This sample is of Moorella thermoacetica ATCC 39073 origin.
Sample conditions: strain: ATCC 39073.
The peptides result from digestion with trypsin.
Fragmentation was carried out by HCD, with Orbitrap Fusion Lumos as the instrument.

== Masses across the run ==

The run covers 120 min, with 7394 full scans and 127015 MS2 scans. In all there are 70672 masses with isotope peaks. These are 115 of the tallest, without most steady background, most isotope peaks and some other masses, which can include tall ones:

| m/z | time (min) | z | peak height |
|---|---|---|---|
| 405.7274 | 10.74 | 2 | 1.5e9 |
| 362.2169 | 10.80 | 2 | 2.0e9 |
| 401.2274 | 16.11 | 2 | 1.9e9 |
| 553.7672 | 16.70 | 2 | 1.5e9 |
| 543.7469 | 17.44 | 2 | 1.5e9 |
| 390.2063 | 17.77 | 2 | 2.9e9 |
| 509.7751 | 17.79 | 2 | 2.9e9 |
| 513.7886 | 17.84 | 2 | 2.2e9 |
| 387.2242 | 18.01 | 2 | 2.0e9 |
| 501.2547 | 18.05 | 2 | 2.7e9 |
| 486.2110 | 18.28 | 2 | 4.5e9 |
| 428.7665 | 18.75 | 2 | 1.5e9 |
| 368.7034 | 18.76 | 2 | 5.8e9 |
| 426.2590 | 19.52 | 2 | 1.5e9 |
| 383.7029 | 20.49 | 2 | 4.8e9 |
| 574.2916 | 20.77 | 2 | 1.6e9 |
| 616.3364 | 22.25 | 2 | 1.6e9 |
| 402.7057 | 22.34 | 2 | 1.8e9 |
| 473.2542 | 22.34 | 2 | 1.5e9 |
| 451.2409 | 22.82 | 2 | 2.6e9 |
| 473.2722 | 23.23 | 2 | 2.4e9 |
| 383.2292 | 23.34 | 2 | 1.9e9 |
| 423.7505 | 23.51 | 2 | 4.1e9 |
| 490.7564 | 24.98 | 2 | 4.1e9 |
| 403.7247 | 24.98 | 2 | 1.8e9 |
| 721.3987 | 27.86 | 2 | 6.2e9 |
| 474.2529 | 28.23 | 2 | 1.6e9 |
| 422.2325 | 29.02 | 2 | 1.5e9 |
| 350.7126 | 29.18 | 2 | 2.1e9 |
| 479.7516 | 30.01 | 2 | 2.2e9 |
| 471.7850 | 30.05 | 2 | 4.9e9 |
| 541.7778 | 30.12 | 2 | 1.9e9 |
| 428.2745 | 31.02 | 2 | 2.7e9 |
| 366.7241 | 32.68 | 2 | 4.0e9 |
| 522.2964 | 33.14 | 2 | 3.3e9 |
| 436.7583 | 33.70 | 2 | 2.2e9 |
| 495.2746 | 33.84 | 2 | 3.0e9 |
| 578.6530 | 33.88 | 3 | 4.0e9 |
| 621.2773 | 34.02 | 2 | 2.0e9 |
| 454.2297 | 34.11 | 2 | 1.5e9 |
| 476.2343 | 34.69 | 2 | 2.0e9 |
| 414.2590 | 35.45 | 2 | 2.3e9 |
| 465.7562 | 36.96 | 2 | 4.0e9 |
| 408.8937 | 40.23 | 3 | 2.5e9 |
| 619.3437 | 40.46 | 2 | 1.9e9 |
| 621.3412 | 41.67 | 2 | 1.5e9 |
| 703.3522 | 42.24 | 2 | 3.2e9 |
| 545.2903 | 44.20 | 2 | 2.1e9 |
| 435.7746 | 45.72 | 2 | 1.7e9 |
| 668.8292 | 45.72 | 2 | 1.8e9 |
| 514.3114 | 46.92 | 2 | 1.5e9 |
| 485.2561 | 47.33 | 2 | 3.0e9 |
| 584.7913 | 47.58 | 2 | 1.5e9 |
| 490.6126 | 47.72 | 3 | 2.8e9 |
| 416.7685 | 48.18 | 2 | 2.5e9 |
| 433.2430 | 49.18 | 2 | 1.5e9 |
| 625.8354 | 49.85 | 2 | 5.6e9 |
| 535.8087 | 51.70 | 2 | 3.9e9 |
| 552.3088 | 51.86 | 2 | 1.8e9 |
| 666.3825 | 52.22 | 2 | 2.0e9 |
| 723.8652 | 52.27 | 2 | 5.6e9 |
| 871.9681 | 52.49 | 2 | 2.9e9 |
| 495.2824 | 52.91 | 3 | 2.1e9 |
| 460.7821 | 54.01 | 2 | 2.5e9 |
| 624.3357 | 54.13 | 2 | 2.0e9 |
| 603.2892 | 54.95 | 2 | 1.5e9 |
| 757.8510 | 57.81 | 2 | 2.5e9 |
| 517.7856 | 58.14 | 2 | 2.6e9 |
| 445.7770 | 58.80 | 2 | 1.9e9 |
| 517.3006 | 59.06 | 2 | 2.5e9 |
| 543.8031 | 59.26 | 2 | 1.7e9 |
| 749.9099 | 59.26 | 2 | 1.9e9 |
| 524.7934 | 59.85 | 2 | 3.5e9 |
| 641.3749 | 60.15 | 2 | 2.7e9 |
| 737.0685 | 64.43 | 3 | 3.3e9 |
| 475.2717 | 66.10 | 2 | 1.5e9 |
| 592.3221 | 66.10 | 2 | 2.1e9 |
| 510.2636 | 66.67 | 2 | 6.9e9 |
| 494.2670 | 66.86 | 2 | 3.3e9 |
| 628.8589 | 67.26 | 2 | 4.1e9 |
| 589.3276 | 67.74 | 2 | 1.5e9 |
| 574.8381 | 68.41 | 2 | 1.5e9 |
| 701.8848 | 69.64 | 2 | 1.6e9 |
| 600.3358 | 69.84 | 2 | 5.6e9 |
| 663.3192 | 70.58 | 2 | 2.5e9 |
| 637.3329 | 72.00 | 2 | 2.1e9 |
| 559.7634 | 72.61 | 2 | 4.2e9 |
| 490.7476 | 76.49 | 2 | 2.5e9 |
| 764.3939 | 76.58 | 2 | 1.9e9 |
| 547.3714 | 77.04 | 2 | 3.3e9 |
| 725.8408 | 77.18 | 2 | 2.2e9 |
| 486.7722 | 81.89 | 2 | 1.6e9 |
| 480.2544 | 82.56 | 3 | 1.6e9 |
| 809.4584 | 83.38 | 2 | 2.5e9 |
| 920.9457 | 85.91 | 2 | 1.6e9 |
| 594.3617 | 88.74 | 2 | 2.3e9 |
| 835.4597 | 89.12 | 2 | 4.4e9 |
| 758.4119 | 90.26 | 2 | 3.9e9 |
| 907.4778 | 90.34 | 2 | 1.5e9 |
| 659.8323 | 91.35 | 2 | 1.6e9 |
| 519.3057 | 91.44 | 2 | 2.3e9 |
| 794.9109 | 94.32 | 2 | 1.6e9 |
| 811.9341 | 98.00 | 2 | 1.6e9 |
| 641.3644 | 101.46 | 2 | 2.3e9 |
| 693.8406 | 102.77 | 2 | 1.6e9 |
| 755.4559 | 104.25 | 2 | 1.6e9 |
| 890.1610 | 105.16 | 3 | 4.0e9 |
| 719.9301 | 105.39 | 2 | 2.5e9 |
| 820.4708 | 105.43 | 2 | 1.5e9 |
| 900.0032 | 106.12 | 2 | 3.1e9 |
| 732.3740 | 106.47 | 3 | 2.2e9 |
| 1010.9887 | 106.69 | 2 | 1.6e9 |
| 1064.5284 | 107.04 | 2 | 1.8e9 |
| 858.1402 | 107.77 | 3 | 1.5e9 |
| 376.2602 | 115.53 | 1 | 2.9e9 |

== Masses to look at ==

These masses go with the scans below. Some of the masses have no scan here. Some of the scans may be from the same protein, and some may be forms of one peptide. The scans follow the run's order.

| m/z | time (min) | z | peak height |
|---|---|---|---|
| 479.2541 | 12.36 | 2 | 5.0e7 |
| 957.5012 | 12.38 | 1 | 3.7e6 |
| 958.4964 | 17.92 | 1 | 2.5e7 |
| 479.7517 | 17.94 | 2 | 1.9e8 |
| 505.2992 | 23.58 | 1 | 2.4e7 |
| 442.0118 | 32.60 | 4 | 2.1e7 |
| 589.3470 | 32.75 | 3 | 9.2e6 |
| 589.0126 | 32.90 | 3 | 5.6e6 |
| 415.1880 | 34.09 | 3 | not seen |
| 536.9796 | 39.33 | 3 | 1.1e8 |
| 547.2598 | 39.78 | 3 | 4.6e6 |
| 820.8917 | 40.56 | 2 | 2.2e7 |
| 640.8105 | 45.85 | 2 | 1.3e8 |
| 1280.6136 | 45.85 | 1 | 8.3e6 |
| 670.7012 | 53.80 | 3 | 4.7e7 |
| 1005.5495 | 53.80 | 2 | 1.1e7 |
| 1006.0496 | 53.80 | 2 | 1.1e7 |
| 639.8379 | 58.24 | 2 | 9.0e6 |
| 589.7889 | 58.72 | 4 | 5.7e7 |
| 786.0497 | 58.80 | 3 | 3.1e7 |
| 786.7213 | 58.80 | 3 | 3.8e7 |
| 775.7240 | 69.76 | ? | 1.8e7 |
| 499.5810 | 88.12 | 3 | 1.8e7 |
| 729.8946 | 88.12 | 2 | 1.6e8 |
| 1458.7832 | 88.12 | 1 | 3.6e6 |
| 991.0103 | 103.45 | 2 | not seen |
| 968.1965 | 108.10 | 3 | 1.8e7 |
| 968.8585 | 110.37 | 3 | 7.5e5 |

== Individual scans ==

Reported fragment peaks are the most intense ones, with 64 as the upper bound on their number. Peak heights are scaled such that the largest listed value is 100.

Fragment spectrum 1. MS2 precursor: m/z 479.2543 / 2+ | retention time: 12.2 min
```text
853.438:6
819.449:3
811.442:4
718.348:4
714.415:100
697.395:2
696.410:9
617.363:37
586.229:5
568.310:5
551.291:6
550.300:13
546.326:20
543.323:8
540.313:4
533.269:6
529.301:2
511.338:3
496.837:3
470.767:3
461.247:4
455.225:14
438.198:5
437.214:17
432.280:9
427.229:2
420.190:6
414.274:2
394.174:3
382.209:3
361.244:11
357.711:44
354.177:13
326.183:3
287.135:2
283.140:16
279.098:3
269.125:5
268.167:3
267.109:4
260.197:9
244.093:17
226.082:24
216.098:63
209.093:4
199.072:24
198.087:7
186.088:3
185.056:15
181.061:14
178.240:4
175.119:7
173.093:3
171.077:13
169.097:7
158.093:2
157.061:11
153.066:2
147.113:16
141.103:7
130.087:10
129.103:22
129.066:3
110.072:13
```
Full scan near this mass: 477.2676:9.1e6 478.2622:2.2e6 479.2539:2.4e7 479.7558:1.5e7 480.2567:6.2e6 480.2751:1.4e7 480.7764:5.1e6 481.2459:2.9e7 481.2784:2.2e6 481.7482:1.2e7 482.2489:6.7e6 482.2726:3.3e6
Assignments: y1 (147.11), y2 (260.20), y3 (361.24), y4 (432.28), y5 (546.33), y6 (617.36), y7 (714.42), y7++ (357.71), b2 (244.09), y1-H2O (129.10), y1-NH3 (130.09), y4-H2O (414.27), y5-NH3 (529.30), y7-H2O (696.41), y7-NH3 (697.40), b2-H2O (226.08), b4-H2O (394.17), a2 (216.10), int PA-CO (141.10), int AN-CO (158.09), int PA (169.10), int AT (173.09), int AN (186.09), int NAT-H2O (269.13), int PAN (283.14), int NAT (287.14), int PANA (354.18), int PANAT (455.23), int PANATL (568.31)
Call: NEPANATLK (99%)

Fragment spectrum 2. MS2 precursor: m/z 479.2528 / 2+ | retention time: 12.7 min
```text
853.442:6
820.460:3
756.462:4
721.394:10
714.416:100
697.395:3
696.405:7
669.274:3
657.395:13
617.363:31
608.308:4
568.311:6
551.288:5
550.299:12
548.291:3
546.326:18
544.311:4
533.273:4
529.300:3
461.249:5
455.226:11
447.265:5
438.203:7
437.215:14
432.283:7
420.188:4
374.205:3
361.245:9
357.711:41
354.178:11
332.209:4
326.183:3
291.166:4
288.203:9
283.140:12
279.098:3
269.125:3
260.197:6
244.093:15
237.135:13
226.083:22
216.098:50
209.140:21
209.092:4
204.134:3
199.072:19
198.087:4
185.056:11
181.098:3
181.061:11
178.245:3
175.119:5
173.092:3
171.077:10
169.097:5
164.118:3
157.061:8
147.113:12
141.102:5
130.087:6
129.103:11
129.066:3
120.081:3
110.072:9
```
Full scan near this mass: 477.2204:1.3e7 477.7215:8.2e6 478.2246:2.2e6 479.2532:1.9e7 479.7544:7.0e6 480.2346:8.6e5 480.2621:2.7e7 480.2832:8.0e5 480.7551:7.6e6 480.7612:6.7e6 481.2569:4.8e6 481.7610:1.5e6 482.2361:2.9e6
Same precursor as scan 1 and at about the same time. The peaks in common include that scan's y1, y2, y3, y4, y5, y6, y7 and y7++.
Assignments: y1 (147.11), y2 (260.20), y3 (361.25), y4 (432.28), y5 (546.33), y6 (617.36), y7 (714.42), y7++ (357.71), b2 (244.09), y1-H2O (129.10), y1-NH3 (130.09), y5-NH3 (529.30), y7-H2O (696.41), y7-NH3 (697.40), b2-H2O (226.08), a2 (216.10), int PA-CO (141.10), int PA (169.10), int AT (173.09), int PAN (283.14), int PANA (354.18), int PANAT (455.23), int PANATL (568.31)
Call: NEPANATLK (99%)

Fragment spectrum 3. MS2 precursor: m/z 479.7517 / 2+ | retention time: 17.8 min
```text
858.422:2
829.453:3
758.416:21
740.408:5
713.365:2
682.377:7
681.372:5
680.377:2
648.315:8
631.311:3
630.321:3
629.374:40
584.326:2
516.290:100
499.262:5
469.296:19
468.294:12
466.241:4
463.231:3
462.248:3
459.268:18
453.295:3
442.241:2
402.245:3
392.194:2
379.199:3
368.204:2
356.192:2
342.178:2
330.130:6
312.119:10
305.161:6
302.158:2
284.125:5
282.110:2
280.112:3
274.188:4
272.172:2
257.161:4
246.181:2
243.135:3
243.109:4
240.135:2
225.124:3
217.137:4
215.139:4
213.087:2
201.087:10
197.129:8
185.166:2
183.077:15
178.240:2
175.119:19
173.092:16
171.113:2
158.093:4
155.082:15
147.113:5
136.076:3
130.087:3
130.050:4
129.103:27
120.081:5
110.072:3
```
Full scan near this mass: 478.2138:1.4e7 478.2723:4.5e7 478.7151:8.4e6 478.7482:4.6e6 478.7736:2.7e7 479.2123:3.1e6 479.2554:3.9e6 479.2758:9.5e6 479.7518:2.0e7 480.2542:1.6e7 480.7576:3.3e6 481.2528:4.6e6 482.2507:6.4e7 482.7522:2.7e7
Assignments: y1 (175.12), y2 (274.19), y3 (402.25), y4 (459.27), y5 (516.29), y6 (629.37), y7 (758.42), y8 (829.45), b2 (201.09), b3 (330.13), y1-NH3 (158.09), y2-NH3 (257.16), y4-NH3 (442.24), y5-NH3 (499.26), y7-H2O (740.41), b2-H2O (183.08), b3-H2O (312.12), a2 (173.09), int LG (171.11), int EL-CO (215.14), int EL-H2O (225.12), int GGQ (243.11), int EL (243.14), int GGQV (342.18), int LGGQ (356.19)
Call: EAELGGQVR (99%)

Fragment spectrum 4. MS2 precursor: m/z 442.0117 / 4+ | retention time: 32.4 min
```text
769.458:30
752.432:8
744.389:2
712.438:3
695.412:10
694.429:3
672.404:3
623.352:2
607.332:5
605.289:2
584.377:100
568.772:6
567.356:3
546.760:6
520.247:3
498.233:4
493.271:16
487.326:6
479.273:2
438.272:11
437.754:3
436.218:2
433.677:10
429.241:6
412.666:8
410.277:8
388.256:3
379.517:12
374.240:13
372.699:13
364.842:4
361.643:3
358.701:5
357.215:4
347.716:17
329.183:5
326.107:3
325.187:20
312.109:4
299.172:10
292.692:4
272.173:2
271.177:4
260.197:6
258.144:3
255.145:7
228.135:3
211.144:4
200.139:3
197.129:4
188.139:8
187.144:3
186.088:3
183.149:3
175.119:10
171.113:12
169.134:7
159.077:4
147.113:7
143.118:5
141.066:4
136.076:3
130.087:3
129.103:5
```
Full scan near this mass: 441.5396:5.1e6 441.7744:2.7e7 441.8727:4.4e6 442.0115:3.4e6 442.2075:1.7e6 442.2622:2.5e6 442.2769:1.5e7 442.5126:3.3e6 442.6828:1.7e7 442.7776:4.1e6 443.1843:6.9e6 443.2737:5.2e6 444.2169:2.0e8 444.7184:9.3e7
Assignments: y1 (147.11), y3 (388.26), y4 (487.33), y5 (584.38), y5++ (292.69), b5 (607.33), b6 (744.39), b6++ (372.70), b7++ (429.24), b8++ (493.27), b8+++ (329.18), y1-H2O (129.10), y1-NH3 (130.09), y2-NH3 (258.14), y5-NH3 (567.36), parent-NH3++++ (437.75), int QPV (325.19), int LQPV (438.27)
Call: RHEALHLQPVPVIQK (99%)
Further peaks fit a co-eluting peptide: LGQPLNIK, charge 2, m/z 441.77; its peaks: b2 (171.11), y2 (260.20), b3 (299.17), y3 (374.24), b6 (623.35), y6 (712.44), y7 (769.46)

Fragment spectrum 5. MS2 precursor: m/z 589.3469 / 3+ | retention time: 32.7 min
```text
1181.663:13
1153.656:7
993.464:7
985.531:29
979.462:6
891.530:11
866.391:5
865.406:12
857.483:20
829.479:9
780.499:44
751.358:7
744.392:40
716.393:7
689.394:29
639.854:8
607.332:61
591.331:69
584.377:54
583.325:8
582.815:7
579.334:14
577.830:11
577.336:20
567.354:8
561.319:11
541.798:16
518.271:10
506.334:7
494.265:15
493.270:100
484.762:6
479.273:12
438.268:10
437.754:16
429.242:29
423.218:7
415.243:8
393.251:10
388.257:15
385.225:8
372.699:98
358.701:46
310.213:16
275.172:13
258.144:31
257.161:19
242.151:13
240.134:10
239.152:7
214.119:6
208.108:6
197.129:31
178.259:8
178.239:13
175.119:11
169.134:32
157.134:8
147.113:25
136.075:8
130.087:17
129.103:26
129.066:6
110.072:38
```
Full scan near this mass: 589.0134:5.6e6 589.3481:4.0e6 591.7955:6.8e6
Assignments: y1 (147.11), y2 (275.17), y3 (388.26), y5 (584.38), y7 (780.50), b5 (607.33), b6 (744.39), b6++ (372.70), b7 (857.48), b7++ (429.24), b8 (985.53), b8++ (493.27), b9++ (541.80), b10 (1181.66), b10++ (591.33), b11++ (639.85), b12++ (689.39), y1-H2O (129.10), y1-NH3 (130.09), y2-H2O (257.16), y2-NH3 (258.14), y5-NH3 (567.35), y8-NH3 (891.53), b8-NH3++ (484.76), b10-NH3++ (582.82), a5 (579.33), a6 (716.39), a7 (829.48), a10 (1153.66), int PV-CO (169.13), int PV (197.13), int LQ (242.15), int PVI (310.21), int PVPV (393.25), int LQPV (438.27), int PVPVI (506.33), imm(H) (110.07)
Call: RHEALHLQPVPVIQK picked at isotope +1 (99%)

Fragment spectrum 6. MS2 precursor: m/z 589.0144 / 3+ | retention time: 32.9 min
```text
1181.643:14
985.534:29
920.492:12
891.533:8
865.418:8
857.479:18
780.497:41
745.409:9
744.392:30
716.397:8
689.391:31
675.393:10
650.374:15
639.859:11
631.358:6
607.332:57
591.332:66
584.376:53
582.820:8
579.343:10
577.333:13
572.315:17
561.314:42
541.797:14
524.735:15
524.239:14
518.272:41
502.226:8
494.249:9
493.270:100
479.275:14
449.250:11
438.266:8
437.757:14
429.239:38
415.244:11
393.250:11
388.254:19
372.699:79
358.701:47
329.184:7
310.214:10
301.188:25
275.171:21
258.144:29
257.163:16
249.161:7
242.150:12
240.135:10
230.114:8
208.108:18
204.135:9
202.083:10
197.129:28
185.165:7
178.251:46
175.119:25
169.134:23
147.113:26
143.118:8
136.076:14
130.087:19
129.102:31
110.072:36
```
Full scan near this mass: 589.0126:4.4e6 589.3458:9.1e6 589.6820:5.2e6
The same neutral mass as scan 4, at another charge and at about the same time. Shared peaks include scan 4's b5, b6, b6++, b7++, b8++, y1, y3 and y5.
Assignments: y1 (147.11), y2 (275.17), y3 (388.25), y5 (584.38), y7 (780.50), b4 (494.25), b5 (607.33), b6 (744.39), b6++ (372.70), b7 (857.48), b7++ (429.24), b8 (985.53), b8++ (493.27), b9++ (541.80), b10 (1181.64), b10++ (591.33), b11++ (639.86), b12++ (689.39), y1-H2O (129.10), y1-NH3 (130.09), y2-H2O (257.16), y2-NH3 (258.14), y8-NH3 (891.53), b10-NH3++ (582.82), a6 (716.40), int PV-CO (169.13), int PV (197.13), int LQ (242.15), int PVI (310.21), int PVPV (393.25), imm(H) (110.07)
Call: RHEALHLQPVPVIQK (99%)

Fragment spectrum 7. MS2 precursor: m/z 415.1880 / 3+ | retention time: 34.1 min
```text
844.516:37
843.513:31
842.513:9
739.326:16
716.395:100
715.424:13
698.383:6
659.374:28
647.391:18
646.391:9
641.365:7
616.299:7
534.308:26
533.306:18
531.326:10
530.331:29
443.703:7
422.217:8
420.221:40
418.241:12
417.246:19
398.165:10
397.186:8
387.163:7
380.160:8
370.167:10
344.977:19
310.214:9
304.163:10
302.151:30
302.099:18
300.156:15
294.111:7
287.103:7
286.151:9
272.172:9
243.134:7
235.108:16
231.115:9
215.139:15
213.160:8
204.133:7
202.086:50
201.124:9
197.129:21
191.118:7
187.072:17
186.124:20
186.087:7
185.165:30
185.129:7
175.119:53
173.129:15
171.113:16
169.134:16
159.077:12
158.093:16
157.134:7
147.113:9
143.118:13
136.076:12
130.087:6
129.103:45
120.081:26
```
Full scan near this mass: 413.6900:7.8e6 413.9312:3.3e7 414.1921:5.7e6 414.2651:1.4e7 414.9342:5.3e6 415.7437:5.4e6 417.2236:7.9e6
Assignments: y7 (739.33), y7++ (370.17), y8++ (443.70), b2 (243.13), a2 (215.14), imm(F) (120.08)
Call: IEDFGGHQGHF (50%); alternatively other (50%)

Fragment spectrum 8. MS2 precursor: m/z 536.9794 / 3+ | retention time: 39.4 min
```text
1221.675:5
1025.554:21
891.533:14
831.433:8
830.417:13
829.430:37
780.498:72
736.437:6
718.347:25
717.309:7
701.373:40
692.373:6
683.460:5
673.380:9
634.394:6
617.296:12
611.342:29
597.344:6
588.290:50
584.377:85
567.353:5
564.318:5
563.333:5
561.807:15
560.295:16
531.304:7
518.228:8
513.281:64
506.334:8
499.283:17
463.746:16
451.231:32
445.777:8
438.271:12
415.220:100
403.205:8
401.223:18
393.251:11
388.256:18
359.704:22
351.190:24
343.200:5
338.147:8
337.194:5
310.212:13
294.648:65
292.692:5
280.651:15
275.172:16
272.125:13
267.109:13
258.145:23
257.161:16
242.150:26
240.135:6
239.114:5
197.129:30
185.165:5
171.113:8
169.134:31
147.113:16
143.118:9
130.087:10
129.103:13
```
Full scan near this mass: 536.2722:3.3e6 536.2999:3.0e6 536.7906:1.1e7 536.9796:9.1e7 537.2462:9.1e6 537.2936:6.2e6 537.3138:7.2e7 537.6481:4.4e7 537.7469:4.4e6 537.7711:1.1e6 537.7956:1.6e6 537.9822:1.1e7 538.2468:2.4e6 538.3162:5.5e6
Relative to scan 4, this peptide measures about 156.10 Da lighter. Shared peaks include that scan's y1, y3, y5 and y5++. Shifted by that mass, divided by the ion's charge: that scan's b5 to 451.23 (b4 here), b6 to 588.29 (b5 here), b6++ to 294.65 (b5++ here), b7++ to 351.19 (b6++ here), b8++ to 415.22 (b7++ here).
Assignments: y1 (147.11), y2 (275.17), y3 (388.26), y5 (584.38), y5++ (292.69), y7 (780.50), y13++ (736.44), b2 (267.11), b3 (338.15), b4 (451.23), b5 (588.29), b5++ (294.65), b6 (701.37), b6++ (351.19), b7 (829.43), b7++ (415.22), b8++ (463.75), b9 (1025.55), b9++ (513.28), b10++ (561.81), b11 (1221.68), b11++ (611.34), y1-H2O (129.10), y1-NH3 (130.09), y2-H2O (257.16), y2-NH3 (258.15), y5-NH3 (567.35), y8-NH3 (891.53), a2 (239.11), a5 (560.30), a6 (673.38), parent-NH3+++ (531.30), int PV-CO (169.13), int PV (197.13), int PVI (310.21), int PVPV (393.25), int LQPV (438.27), int PVPVI (506.33), int PVPVIQ (634.39)
Call: HEALHLQPVPVIQK (99%)
Further peaks fit a co-eluting peptide: GLALTVDGNGR, charge 2, m/z 536.79; its peaks: b2 (171.11), b3 (242.15), y4 (403.21), y5 (518.23), y6 (617.30), y7 (718.35), y8 (831.43)

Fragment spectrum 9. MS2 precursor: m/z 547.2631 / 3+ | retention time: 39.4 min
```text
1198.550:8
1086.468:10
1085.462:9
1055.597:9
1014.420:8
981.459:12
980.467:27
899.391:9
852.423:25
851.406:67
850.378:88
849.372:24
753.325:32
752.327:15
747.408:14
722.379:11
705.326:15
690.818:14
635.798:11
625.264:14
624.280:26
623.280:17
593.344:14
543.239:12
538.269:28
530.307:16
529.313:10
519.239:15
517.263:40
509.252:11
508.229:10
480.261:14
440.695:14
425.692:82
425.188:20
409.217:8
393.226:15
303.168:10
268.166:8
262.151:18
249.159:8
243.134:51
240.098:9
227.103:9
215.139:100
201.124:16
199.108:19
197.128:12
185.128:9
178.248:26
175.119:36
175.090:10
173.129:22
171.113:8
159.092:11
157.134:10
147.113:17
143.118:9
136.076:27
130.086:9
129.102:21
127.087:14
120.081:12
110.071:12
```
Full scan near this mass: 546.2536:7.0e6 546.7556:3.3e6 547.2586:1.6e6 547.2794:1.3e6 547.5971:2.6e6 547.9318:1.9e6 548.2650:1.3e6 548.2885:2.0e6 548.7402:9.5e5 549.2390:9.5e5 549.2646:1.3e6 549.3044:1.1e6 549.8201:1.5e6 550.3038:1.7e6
Assignments: y1 (147.11), y4 (519.24), y5 (705.33), y7 (899.39), y8 (1014.42), y9 (1085.46), y9++ (543.24), y10 (1198.55), b2 (243.13), y1-H2O (129.10), y1-NH3 (130.09), y12-NH3++ (690.82), a2 (215.14), imm(H) (110.07), imm(W) (159.09), y9 isotope (1086.47)
Call: LEQALADGHWDQEK (99%)
Further peaks fit a co-eluting peptide: IEEELAYAR, charge 2, m/z 547.28; its peaks: y1 (175.12), y3 (409.22), y5 (593.34), y6 (722.38), y8 (980.47)

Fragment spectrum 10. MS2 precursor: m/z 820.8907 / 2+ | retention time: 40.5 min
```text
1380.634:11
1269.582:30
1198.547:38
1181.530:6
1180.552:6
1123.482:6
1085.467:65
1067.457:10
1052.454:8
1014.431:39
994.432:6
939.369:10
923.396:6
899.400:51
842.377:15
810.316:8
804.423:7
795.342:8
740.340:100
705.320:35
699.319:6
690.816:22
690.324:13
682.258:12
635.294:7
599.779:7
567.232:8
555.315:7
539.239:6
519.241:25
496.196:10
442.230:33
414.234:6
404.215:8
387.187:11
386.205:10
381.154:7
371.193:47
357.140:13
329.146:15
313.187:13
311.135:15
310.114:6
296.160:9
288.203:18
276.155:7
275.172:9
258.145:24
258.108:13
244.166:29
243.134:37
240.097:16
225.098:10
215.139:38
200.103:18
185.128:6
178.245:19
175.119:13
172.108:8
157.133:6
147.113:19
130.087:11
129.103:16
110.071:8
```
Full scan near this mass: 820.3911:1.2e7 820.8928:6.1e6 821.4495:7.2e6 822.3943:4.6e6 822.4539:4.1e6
Assignments: y1 (147.11), y2 (276.16), y3 (404.22), y4 (519.24), y5 (705.32), y6 (842.38), y7 (899.40), y8 (1014.43), y9 (1085.47), y10 (1198.55), y10++ (599.78), y11 (1269.58), y11++ (635.29), y12++ (699.32), b2 (243.13), b3 (371.19), b4 (442.23), b5 (555.32), y1-H2O (129.10), y1-NH3 (130.09), y2-H2O (258.15), y3-H2O (386.21), y3-NH3 (387.19), y9-H2O (1067.46), y10-NH3 (1181.53), y12-H2O++ (690.32), y12-NH3++ (690.82), a2 (215.14), a4 (414.23), int AL-CO (157.13), int QA-CO (172.11), int AL (185.13), int QA (200.10), int EQ-H2O (240.10), int EQ (258.11), int DGH (310.11), int EQA-H2O (311.14), int QAL (313.19), int EQA (329.15), int ADGH (381.15), int DGHW (496.20), int HWDQ (567.23), imm(H) (110.07)
Call: LEQALADGHWDQEK picked at isotope +1 (99%)

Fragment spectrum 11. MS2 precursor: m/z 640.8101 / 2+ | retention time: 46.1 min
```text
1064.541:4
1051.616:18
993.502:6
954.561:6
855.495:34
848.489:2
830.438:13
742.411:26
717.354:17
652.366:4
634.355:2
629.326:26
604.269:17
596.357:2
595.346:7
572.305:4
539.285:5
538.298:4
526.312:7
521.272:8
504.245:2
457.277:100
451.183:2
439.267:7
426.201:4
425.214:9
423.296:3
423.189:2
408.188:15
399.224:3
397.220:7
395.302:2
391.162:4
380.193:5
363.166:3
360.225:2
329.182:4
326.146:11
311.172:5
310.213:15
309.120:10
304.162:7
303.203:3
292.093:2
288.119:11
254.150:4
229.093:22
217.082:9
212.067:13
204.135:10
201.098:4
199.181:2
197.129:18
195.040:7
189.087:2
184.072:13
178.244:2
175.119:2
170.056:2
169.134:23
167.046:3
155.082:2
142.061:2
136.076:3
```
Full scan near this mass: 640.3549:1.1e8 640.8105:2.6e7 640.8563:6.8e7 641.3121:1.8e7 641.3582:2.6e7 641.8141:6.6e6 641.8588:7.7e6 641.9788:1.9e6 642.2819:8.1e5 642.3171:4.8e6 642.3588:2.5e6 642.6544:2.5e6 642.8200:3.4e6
Assignments: y1 (175.12), y2 (304.16), y5 (604.27), y6 (717.35), y7 (830.44), y8 (993.50), y9 (1064.54), b2 (217.08), b3 (288.12), b4 (451.18), a2 (189.09), a4 (423.19), imm(Y) (136.08)
Call: TDAYLLGQDER (99%)
Further peaks fit a co-eluting peptide: NNPVLIGDPGVGK, charge 2, m/z 640.35; its peaks: y2 (204.14), b2 (229.09), y3 (303.20), b3 (326.15), y4 (360.23), b4 (425.21), y5 (457.28), b5 (538.30), y6 (572.31), y7 (629.33), y8 (742.41), y9 (855.50), y10 (954.56), y11 (1051.62)

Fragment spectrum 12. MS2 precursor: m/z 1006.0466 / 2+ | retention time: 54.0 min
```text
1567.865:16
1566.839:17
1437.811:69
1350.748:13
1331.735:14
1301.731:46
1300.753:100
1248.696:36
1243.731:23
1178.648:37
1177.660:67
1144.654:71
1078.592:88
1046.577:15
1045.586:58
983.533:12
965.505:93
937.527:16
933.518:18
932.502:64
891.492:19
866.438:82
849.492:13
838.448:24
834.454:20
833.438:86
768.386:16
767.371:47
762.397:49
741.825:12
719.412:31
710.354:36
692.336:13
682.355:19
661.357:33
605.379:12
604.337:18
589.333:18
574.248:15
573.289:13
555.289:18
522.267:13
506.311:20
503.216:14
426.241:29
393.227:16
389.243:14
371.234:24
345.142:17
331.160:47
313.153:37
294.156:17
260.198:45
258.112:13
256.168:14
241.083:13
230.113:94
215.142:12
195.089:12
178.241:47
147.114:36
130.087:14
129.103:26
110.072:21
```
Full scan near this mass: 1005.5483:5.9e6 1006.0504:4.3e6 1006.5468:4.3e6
Assignments: y1 (147.11), y2 (260.20), y3 (389.24), y5 (604.34), y6 (661.36), y7 (762.40), y8 (833.44), y9 (932.50), y10 (1045.59), y11 (1144.65), y12 (1243.73), y13 (1300.75), y14 (1437.81), y14++ (719.41), y15 (1566.84), b2 (230.11), b3 (331.16), b5 (573.29), b6 (710.35), b7 (767.37), b8 (866.44), b9 (965.51), b10 (1078.59), b11 (1177.66), b11++ (589.33), b12 (1248.70), y1-H2O (129.10), y1-NH3 (130.09), y3-H2O (371.23), b3-H2O (313.15), b4-H2O (426.24), b6-H2O (692.34), b13-H2O (1331.74), a6 (682.36), a8 (838.45), int HG (195.09), int TL (215.14), int GVV (256.17), int QE (258.11), int HGV (294.16), int SQE (345.14), int HGVV (393.23), imm(H) (110.07)
Call: TQTLEHGVVIVATGSQEIK picked at isotope +1 (99%)

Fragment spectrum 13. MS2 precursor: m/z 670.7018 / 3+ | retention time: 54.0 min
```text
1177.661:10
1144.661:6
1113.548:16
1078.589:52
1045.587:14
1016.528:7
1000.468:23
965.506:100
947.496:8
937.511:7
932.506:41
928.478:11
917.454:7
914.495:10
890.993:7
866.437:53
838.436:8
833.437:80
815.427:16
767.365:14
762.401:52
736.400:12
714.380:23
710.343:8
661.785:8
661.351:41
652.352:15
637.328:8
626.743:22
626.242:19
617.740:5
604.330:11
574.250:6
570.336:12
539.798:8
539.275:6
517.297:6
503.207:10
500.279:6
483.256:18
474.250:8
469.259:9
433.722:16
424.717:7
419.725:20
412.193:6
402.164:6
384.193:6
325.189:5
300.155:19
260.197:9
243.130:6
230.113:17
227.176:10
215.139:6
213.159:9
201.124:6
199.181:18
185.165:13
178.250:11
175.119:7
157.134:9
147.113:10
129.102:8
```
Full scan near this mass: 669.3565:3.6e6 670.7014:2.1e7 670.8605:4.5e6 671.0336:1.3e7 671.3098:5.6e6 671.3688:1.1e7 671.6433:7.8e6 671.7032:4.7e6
Assignments: y1 (147.11), y2 (260.20), y4 (517.30), y5 (604.33), y6 (661.35), y7 (762.40), y8 (833.44), y9 (932.51), y10 (1045.59), y11 (1144.66), y17++ (890.99), b2 (230.11), b6 (710.34), b7 (767.37), b8 (866.44), b8++ (433.72), b9 (965.51), b9++ (483.26), b10 (1078.59), b10++ (539.80), b11 (1177.66), y1-H2O (129.10), y8-H2O (815.43), y9-H2O (914.50), b8-H2O++ (424.72), b9-H2O (947.50), b9-H2O++ (474.25), a8 (838.44), a9 (937.51), int VI-CO (185.17), int VI (213.16), int TL (215.14), int GSQE (402.16)
Call: TQTLEHGVVIVATGSQEIK (99%)

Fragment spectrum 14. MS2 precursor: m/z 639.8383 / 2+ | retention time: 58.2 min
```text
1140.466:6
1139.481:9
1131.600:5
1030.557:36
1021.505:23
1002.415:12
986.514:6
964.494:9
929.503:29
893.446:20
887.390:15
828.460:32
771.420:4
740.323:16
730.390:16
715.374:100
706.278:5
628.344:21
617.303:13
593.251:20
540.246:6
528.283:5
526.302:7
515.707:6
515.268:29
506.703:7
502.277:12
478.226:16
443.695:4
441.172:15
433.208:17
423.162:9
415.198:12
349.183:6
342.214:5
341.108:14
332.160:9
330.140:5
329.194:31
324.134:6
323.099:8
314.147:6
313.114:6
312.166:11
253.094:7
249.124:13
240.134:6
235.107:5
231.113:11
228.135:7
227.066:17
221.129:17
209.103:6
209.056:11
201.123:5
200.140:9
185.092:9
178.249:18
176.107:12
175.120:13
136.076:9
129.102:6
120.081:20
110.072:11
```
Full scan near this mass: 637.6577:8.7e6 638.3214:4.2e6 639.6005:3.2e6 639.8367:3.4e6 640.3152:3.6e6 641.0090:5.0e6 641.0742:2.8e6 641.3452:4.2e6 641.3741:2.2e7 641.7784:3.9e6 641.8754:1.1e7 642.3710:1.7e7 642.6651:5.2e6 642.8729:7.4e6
Assignments: y1 (175.12), y3 (329.19), y6 (628.34), y7 (715.37), y8 (828.46), y9 (929.50), y10 (1030.56), y11 (1131.60), b2 (249.12), y3-NH3 (312.17), y7-H2O++ (349.18), b2-H2O (231.11), b3-H2O (332.16), b4-H2O (433.21), a2 (221.13), int IS (201.12), imm(F) (120.08)
Call: FTTTISLGEPGR (99%)

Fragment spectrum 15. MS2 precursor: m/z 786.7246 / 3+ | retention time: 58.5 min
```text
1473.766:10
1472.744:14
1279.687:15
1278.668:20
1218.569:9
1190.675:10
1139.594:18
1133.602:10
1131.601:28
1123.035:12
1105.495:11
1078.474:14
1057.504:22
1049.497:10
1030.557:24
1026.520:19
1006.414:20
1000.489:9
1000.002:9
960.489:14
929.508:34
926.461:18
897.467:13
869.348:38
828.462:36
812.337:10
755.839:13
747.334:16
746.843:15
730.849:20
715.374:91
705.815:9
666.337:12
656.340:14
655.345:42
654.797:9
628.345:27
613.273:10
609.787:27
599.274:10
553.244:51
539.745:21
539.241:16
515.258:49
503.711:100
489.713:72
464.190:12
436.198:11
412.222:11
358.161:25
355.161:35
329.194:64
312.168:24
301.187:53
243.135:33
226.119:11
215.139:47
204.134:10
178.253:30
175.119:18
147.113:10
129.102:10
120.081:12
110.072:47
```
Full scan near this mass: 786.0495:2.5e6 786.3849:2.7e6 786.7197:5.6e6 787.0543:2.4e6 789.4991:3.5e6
Assignments: y1 (175.12), y3 (329.19), y5 (515.26), y6 (628.35), y7 (715.37), y8 (828.46), y9 (929.51), y10 (1030.56), y11 (1131.60), y12 (1278.67), y14 (1472.74), y18++ (926.46), y19++ (1000.00), y20++ (1057.50), b2 (243.14), b3 (358.16), b10 (1078.47), b10++ (539.75), b11++ (613.27), y3-NH3 (312.17), b12-H2O++ (654.80), b13-NH3++ (705.82), b14-H2O++ (755.84), a2 (215.14), imm(H) (110.07), imm(F) (120.08)
Call: IEDFGGHQGHFTTTISLGEPGR picked at isotope +2 (90%)

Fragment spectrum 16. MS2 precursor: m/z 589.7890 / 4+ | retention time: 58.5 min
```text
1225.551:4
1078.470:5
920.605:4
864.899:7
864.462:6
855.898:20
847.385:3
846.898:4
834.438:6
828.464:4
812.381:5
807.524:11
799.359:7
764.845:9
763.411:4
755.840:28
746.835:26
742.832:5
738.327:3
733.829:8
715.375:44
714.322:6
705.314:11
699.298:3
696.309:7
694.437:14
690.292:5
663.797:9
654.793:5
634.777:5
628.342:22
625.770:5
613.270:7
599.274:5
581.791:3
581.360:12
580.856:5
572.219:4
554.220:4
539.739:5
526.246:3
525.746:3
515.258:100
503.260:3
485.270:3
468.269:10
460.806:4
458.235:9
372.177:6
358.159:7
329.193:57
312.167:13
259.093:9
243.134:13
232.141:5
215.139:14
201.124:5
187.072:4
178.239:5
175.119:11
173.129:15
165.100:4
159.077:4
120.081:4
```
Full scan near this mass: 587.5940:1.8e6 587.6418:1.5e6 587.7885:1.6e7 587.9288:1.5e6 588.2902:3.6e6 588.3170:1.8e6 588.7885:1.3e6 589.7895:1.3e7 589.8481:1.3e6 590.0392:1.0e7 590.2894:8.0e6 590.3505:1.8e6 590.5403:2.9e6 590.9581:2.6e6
Relative to scan 14, the neutral mass is about 1077.46 Da heavier. Recurring here: scan 14's y1, y3, y6, y7 and y8.
Assignments: y1 (175.12), y2 (232.14), y3 (329.19), y3++ (165.10), y4 (458.24), y5 (515.26), y6 (628.34), y7 (715.38), y8 (828.46), b2 (243.13), b3 (358.16), b10 (1078.47), b10++ (539.74), b11 (1225.55), b11++ (613.27), b12++ (663.80), b13++ (714.32), b14++ (764.85), b16++ (864.90), y3-NH3 (312.17), b7-H2O (738.33), b12-H2O++ (654.79), b13-H2O++ (705.31), b14-H2O++ (755.84), b15-H2O++ (812.38), b16-H2O++ (855.90), a2 (215.14), int GE-CO (159.08), int IS-CO (173.13), int GE (187.07), int IS (201.12), imm(F) (120.08)
Call: IEDFGGHQGHFTTTISLGEPGR (99%)
Further peaks fit a co-eluting peptide: EEIILLHVGR, charge 2, m/z 589.85; its peaks: b2 (259.09), b3 (372.18), y4 (468.27), y6 (694.44), y7 (807.52), y8 (920.61)

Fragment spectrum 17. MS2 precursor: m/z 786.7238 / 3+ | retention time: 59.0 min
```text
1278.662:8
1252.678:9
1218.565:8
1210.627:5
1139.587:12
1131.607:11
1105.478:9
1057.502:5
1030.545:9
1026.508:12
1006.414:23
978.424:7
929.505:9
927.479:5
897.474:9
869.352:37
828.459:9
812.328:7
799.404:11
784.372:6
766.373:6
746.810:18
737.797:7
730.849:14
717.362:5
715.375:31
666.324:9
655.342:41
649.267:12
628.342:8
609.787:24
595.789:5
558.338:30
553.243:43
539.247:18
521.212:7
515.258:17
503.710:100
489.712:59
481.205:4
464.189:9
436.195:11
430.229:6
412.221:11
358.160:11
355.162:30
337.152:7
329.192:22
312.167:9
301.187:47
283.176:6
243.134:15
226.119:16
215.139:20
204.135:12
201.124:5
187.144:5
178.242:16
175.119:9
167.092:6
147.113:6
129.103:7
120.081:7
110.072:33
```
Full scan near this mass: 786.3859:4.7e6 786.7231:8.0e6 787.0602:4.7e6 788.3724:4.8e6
Assignments: y1 (175.12), y3 (329.19), y5 (515.26), y6 (628.34), y7 (715.38), y8 (828.46), y9 (929.51), y10 (1030.55), y11 (1131.61), y12 (1278.66), y20++ (1057.50), b2 (243.13), b3 (358.16), y3-NH3 (312.17), a2 (215.14), imm(H) (110.07), imm(F) (120.08)
Call: IEDFGGHQGHFTTTISLGEPGR picked at isotope +2 (90%)

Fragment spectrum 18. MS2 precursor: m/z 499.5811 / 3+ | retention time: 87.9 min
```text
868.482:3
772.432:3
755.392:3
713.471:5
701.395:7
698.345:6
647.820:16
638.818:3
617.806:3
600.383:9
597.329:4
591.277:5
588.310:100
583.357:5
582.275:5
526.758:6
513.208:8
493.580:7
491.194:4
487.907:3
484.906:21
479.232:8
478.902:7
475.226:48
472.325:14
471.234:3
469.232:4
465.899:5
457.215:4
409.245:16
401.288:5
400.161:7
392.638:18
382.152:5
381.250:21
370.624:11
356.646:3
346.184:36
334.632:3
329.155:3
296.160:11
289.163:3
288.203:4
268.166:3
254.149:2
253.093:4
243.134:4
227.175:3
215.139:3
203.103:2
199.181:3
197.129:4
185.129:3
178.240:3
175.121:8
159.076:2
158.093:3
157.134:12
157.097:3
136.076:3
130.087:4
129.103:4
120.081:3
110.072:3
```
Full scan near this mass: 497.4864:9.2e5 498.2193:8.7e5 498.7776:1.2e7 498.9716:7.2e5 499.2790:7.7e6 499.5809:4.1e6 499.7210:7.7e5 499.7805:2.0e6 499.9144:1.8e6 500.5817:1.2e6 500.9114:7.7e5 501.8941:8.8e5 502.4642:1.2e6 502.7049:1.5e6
Assignments: y1 (175.12), y2 (288.20), y3 (401.29), y4 (472.33), y5 (600.38), y6 (713.47), y9++ (526.76), y10++ (591.28), y11++ (647.82), y12++ (698.35), y12+++ (465.90), b2 (203.10), y1-NH3 (158.09), y5-NH3 (583.36), y10-H2O++ (582.28), y11-H2O++ (638.82), parent-H2O+++ (493.58)
Call: TTLEGEDLQALLR + a calcium ion in place of two protons (+37.947 Da) (site open) (90%)

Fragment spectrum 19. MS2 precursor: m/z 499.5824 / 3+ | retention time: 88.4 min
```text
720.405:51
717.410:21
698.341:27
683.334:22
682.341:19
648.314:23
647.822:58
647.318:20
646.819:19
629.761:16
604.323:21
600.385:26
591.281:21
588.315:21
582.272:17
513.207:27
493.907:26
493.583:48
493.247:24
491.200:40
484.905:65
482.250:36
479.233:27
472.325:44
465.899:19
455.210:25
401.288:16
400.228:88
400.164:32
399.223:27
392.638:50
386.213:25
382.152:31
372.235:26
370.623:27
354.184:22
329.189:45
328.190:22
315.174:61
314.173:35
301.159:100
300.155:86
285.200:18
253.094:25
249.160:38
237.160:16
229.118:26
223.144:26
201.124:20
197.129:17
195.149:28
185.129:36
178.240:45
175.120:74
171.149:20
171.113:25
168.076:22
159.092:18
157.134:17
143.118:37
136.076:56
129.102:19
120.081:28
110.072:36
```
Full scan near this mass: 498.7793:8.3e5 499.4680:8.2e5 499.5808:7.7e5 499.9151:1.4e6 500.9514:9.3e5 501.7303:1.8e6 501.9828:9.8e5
Same precursor as scan 18. A modification may sit on another residue here, which would move the fragments between the two sites. The peaks in common include that scan's y1, y3, y4, y5, y10++, y11++, y12++ and y12+++.
Assignments: y1 (175.12), y3 (401.29), y4 (472.33), y5 (600.39), y10++ (591.28), y11++ (647.82), y12++ (698.34), y12+++ (465.90), y10-H2O++ (582.27), parent-H2O+++ (493.58), parent-NH3+++ (493.91)
Call: TTLEGEDLQALLR with a calcium ion in place of two protons (+37.947 Da) (unlocalised) (90%)

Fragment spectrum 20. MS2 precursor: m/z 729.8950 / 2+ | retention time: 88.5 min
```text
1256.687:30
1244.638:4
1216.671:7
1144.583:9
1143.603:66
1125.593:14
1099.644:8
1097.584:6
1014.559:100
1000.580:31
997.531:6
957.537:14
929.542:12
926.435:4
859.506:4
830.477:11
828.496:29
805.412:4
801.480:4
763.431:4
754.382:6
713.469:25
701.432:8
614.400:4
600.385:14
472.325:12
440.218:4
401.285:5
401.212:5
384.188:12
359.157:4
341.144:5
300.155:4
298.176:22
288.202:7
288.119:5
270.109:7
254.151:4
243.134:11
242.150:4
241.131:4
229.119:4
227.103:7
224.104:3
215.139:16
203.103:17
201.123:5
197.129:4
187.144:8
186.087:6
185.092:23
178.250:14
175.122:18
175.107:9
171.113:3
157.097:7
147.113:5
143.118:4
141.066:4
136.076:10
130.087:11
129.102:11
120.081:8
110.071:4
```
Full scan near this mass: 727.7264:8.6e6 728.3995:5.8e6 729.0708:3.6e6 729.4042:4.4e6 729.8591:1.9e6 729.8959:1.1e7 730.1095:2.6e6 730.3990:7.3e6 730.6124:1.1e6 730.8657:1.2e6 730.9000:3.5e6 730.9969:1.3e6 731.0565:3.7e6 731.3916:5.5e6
Relative to scan 18, this peptide measures about 37.95 Da lighter. Shared peaks include that scan's b2, y1, y2, y3, y4, y5 and y6.
Assignments: y1 (175.12), y2 (288.20), y3 (401.29), y4 (472.33), y5 (600.39), y6 (713.47), y7 (828.50), y8 (957.54), y9 (1014.56), y10 (1143.60), y11 (1256.69), b2 (203.10), y9-NH3 (997.53), y10-H2O (1125.59), b2-H2O (185.09), b3-H2O (298.18), a2 (175.11), int TL-CO (187.14), int TL-H2O (197.13), int DL-CO (201.12), int TL (215.14), int DL (229.12), int LQ (242.15), int LE (243.13), int LEG (300.16)
Call: TTLEGEDLQALLR (99%)
Further peaks fit a co-eluting peptide: ESAAVAVESGLIVGR, charge 2, m/z 729.41; its peaks: b3 (288.12), b4 (359.16), y6 (614.40), y7 (701.43), y8 (830.48), y9 (929.54), y10 (1000.58), y11 (1099.64)

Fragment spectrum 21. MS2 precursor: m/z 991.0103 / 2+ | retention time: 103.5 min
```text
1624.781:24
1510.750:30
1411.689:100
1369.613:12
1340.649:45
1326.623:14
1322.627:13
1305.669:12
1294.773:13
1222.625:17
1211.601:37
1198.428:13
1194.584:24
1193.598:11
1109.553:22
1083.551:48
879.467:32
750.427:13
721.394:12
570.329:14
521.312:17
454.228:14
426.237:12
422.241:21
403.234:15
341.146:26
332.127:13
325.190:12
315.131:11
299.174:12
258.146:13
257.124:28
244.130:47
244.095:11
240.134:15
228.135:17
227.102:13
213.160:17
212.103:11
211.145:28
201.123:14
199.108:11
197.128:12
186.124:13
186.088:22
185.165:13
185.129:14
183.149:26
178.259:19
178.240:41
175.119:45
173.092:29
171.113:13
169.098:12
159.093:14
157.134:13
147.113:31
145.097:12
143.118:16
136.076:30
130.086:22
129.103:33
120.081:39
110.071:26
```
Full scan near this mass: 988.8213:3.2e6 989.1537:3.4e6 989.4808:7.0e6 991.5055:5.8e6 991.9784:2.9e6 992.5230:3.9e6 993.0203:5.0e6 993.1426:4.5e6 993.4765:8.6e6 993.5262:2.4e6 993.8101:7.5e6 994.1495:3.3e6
Assignments: y1 (175.12), y3 (403.23), y6 (750.43), y7 (879.47), y9 (1083.55), y10 (1211.60), y11 (1340.65), y12 (1411.69), y13 (1510.75), y14 (1624.78), b2 (173.09), b3 (244.13), b6 (570.33), y10-H2O (1193.60), y10-NH3 (1194.58), y11-H2O (1322.63), b5-NH3 (454.23), a2 (145.10), int VA-CO (143.12), int AL-CO (157.13), int VA (171.11), int AL (185.13), int IV-CO (185.17), int QG (186.09), int IV (213.16), int LN (228.14), int ALN (299.17), int EQG (315.13), imm(F) (120.08), imm(Y) (136.08)
Call: TAALNVAEQGFEAYIVER (99%)

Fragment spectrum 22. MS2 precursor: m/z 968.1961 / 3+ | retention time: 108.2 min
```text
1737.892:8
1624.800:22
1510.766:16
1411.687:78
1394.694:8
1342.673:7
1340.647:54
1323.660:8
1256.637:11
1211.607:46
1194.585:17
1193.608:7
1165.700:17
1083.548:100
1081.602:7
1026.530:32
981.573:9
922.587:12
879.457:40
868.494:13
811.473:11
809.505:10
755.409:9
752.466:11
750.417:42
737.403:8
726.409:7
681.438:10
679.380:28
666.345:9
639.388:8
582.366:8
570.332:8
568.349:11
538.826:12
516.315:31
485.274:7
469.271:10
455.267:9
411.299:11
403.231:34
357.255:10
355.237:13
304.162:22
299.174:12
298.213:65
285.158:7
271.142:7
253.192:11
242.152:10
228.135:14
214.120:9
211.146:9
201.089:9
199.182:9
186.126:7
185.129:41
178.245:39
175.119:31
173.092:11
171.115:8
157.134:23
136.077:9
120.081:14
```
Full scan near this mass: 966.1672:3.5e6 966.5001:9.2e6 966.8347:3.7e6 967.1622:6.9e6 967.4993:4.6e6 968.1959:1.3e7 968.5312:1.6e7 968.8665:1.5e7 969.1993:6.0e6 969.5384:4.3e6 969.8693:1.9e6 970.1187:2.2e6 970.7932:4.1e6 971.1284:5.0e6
Compared with scan 21, the neutral mass is about 921.56 Da heavier. Shared peaks include scan 21's y6, y7, y9, y10, y11, y12, y13 and y14. Shifted by that mass: scan 21's b3 to 1165.70 (b14 here).
Assignments: y1 (175.12), y2 (304.16), y3 (403.23), y4 (516.32), y5 (679.38), y6 (750.42), y7 (879.46), y8 (1026.53), y9 (1083.55), y10 (1211.61), y11 (1340.65), y12 (1411.69), y13 (1510.77), y14 (1624.80), y15 (1737.89), b2 (185.13), b3 (298.21), b4 (411.30), b7 (582.37), b8 (681.44), b9 (752.47), b14 (1165.70), y10-H2O (1193.61), y10-NH3 (1194.59), a2 (157.13), int IG (171.12), int TA (173.09), int AE (201.09), int NV (214.12), int LN (228.14), int AGL (242.15), int GGGV (271.14), int NVA (285.16), int ALN (299.17), imm(F) (120.08), imm(Y) (136.08)
Call: ALIIGGGVAGLTAALNVAEQGFEAYIVER (99%)

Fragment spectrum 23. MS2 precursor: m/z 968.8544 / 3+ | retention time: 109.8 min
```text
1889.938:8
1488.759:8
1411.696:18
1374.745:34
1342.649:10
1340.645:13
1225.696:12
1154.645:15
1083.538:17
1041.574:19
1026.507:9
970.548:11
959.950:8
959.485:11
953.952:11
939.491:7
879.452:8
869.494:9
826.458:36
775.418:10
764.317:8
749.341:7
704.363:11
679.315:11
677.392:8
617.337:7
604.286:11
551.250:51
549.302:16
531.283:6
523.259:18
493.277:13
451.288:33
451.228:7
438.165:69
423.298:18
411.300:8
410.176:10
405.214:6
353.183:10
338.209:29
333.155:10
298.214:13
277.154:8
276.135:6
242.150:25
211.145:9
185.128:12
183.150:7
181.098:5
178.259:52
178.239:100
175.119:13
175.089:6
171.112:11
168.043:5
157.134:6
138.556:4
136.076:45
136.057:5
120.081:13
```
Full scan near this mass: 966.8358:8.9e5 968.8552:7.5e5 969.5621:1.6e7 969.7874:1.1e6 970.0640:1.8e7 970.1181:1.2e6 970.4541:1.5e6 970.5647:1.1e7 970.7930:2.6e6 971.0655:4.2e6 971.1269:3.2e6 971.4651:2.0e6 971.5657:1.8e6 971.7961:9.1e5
Assignments: y1 (175.12), y7 (879.45), y8 (1026.51), y9 (1083.54), y11 (1340.65), y12 (1411.70), b2 (185.13), b3 (298.21), b4 (411.30), a2 (157.13), imm(F) (120.08), imm(Y) (136.08)
Call: ALIIGGGVAGLTAALN(deam)VAEQGFEAYIVER picked at isotope +1 (80%); alternatively ALIIGGGVAGLTAALNVAEQGFEAYIVER picked at isotope +2 (5%)

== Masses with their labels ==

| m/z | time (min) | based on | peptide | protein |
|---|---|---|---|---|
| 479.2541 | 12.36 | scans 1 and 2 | NEPANATLK | 4Fe-4S ferredoxin, iron-sulfur binding protein (Q2RJ81) |
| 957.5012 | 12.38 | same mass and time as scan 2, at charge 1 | NEPANATLK | 4Fe-4S ferredoxin, iron-sulfur binding protein (Q2RJ81) |
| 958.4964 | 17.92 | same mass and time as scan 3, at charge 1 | EAELGGQVR | 4Fe-4S ferredoxin, iron-sulfur binding protein (Q2RJ81) |
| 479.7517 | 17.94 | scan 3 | EAELGGQVR | 4Fe-4S ferredoxin, iron-sulfur binding protein (Q2RJ81) |
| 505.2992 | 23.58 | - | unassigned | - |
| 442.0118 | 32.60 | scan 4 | RHEALHLQPVPVIQK | 4Fe-4S ferredoxin, iron-sulfur binding protein (Q2RJ81) |
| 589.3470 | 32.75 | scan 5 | RHEALHLQPVPVIQK picked at isotope +1 | 4Fe-4S ferredoxin, iron-sulfur binding protein (Q2RJ81) |
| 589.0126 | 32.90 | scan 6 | RHEALHLQPVPVIQK | 4Fe-4S ferredoxin, iron-sulfur binding protein (Q2RJ81) |
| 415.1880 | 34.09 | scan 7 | IEDFGGHQGHF (uncertain) | 4Fe-4S ferredoxin, iron-sulfur binding protein (Q2RJ81), if the peptide is right |
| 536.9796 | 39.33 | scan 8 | HEALHLQPVPVIQK | 4Fe-4S ferredoxin, iron-sulfur binding protein (Q2RJ81) |
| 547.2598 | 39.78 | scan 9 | LEQALADGHWDQEK | 4Fe-4S ferredoxin, iron-sulfur binding protein (Q2RJ81) |
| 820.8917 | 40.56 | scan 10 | LEQALADGHWDQEK picked at isotope +1 | 4Fe-4S ferredoxin, iron-sulfur binding protein (Q2RJ81) |
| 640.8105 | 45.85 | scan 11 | TDAYLLGQDER | 4Fe-4S ferredoxin, iron-sulfur binding protein (Q2RJ81) |
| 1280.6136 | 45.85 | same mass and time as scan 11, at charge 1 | TDAYLLGQDER | 4Fe-4S ferredoxin, iron-sulfur binding protein (Q2RJ81) |
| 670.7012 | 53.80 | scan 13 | TQTLEHGVVIVATGSQEIK | 4Fe-4S ferredoxin, iron-sulfur binding protein (Q2RJ81) |
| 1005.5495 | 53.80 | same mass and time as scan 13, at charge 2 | TQTLEHGVVIVATGSQEIK | 4Fe-4S ferredoxin, iron-sulfur binding protein (Q2RJ81) |
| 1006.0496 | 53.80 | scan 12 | TQTLEHGVVIVATGSQEIK picked at isotope +1 | 4Fe-4S ferredoxin, iron-sulfur binding protein (Q2RJ81) |
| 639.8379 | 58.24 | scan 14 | FTTTISLGEPGR | 4Fe-4S ferredoxin, iron-sulfur binding protein (Q2RJ81) |
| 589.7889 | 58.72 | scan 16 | IEDFGGHQGHFTTTISLGEPGR | 4Fe-4S ferredoxin, iron-sulfur binding protein (Q2RJ81) |
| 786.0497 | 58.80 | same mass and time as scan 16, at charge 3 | IEDFGGHQGHFTTTISLGEPGR | 4Fe-4S ferredoxin, iron-sulfur binding protein (Q2RJ81) |
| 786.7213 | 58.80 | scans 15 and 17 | IEDFGGHQGHFTTTISLGEPGR picked at isotope +2 | 4Fe-4S ferredoxin, iron-sulfur binding protein (Q2RJ81) |
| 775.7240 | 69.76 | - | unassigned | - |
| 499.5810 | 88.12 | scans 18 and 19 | TTLEGEDLQALLR and a calcium ion in place of two protons (+37.947 Da), position not fixed by the fragments | 4Fe-4S ferredoxin, iron-sulfur binding protein (Q2RJ81) |
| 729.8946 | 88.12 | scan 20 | TTLEGEDLQALLR | 4Fe-4S ferredoxin, iron-sulfur binding protein (Q2RJ81) |
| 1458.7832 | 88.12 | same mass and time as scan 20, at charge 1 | TTLEGEDLQALLR | 4Fe-4S ferredoxin, iron-sulfur binding protein (Q2RJ81) |
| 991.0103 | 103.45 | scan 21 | TAALNVAEQGFEAYIVER | 4Fe-4S ferredoxin, iron-sulfur binding protein (Q2RJ81) |
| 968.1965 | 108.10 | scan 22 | ALIIGGGVAGLTAALNVAEQGFEAYIVER | 4Fe-4S ferredoxin, iron-sulfur binding protein (Q2RJ81) |
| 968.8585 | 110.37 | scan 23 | ALIIGGGVAGLTAALN(deam)VAEQGFEAYIVER picked at isotope +1 (uncertain) | 4Fe-4S ferredoxin, iron-sulfur binding protein (Q2RJ81) |

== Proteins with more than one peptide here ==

- Scans 1, 2, 3, 4, 5, 6, 8, 9, 10, 11, 12, 13, 14, 15, 16, 17, 18, 19, 20, 21, 22 and 23: 12 peptides of 4Fe-4S ferredoxin, iron-sulfur binding protein (Moth_1194, Q2RJ81). These scans cover residues 1030-1038, 1052-1104, 1108-1120, 1140-1161, 1167-1196 and 1203-1216 of its 1487 residues. Scan 7 may belong here too.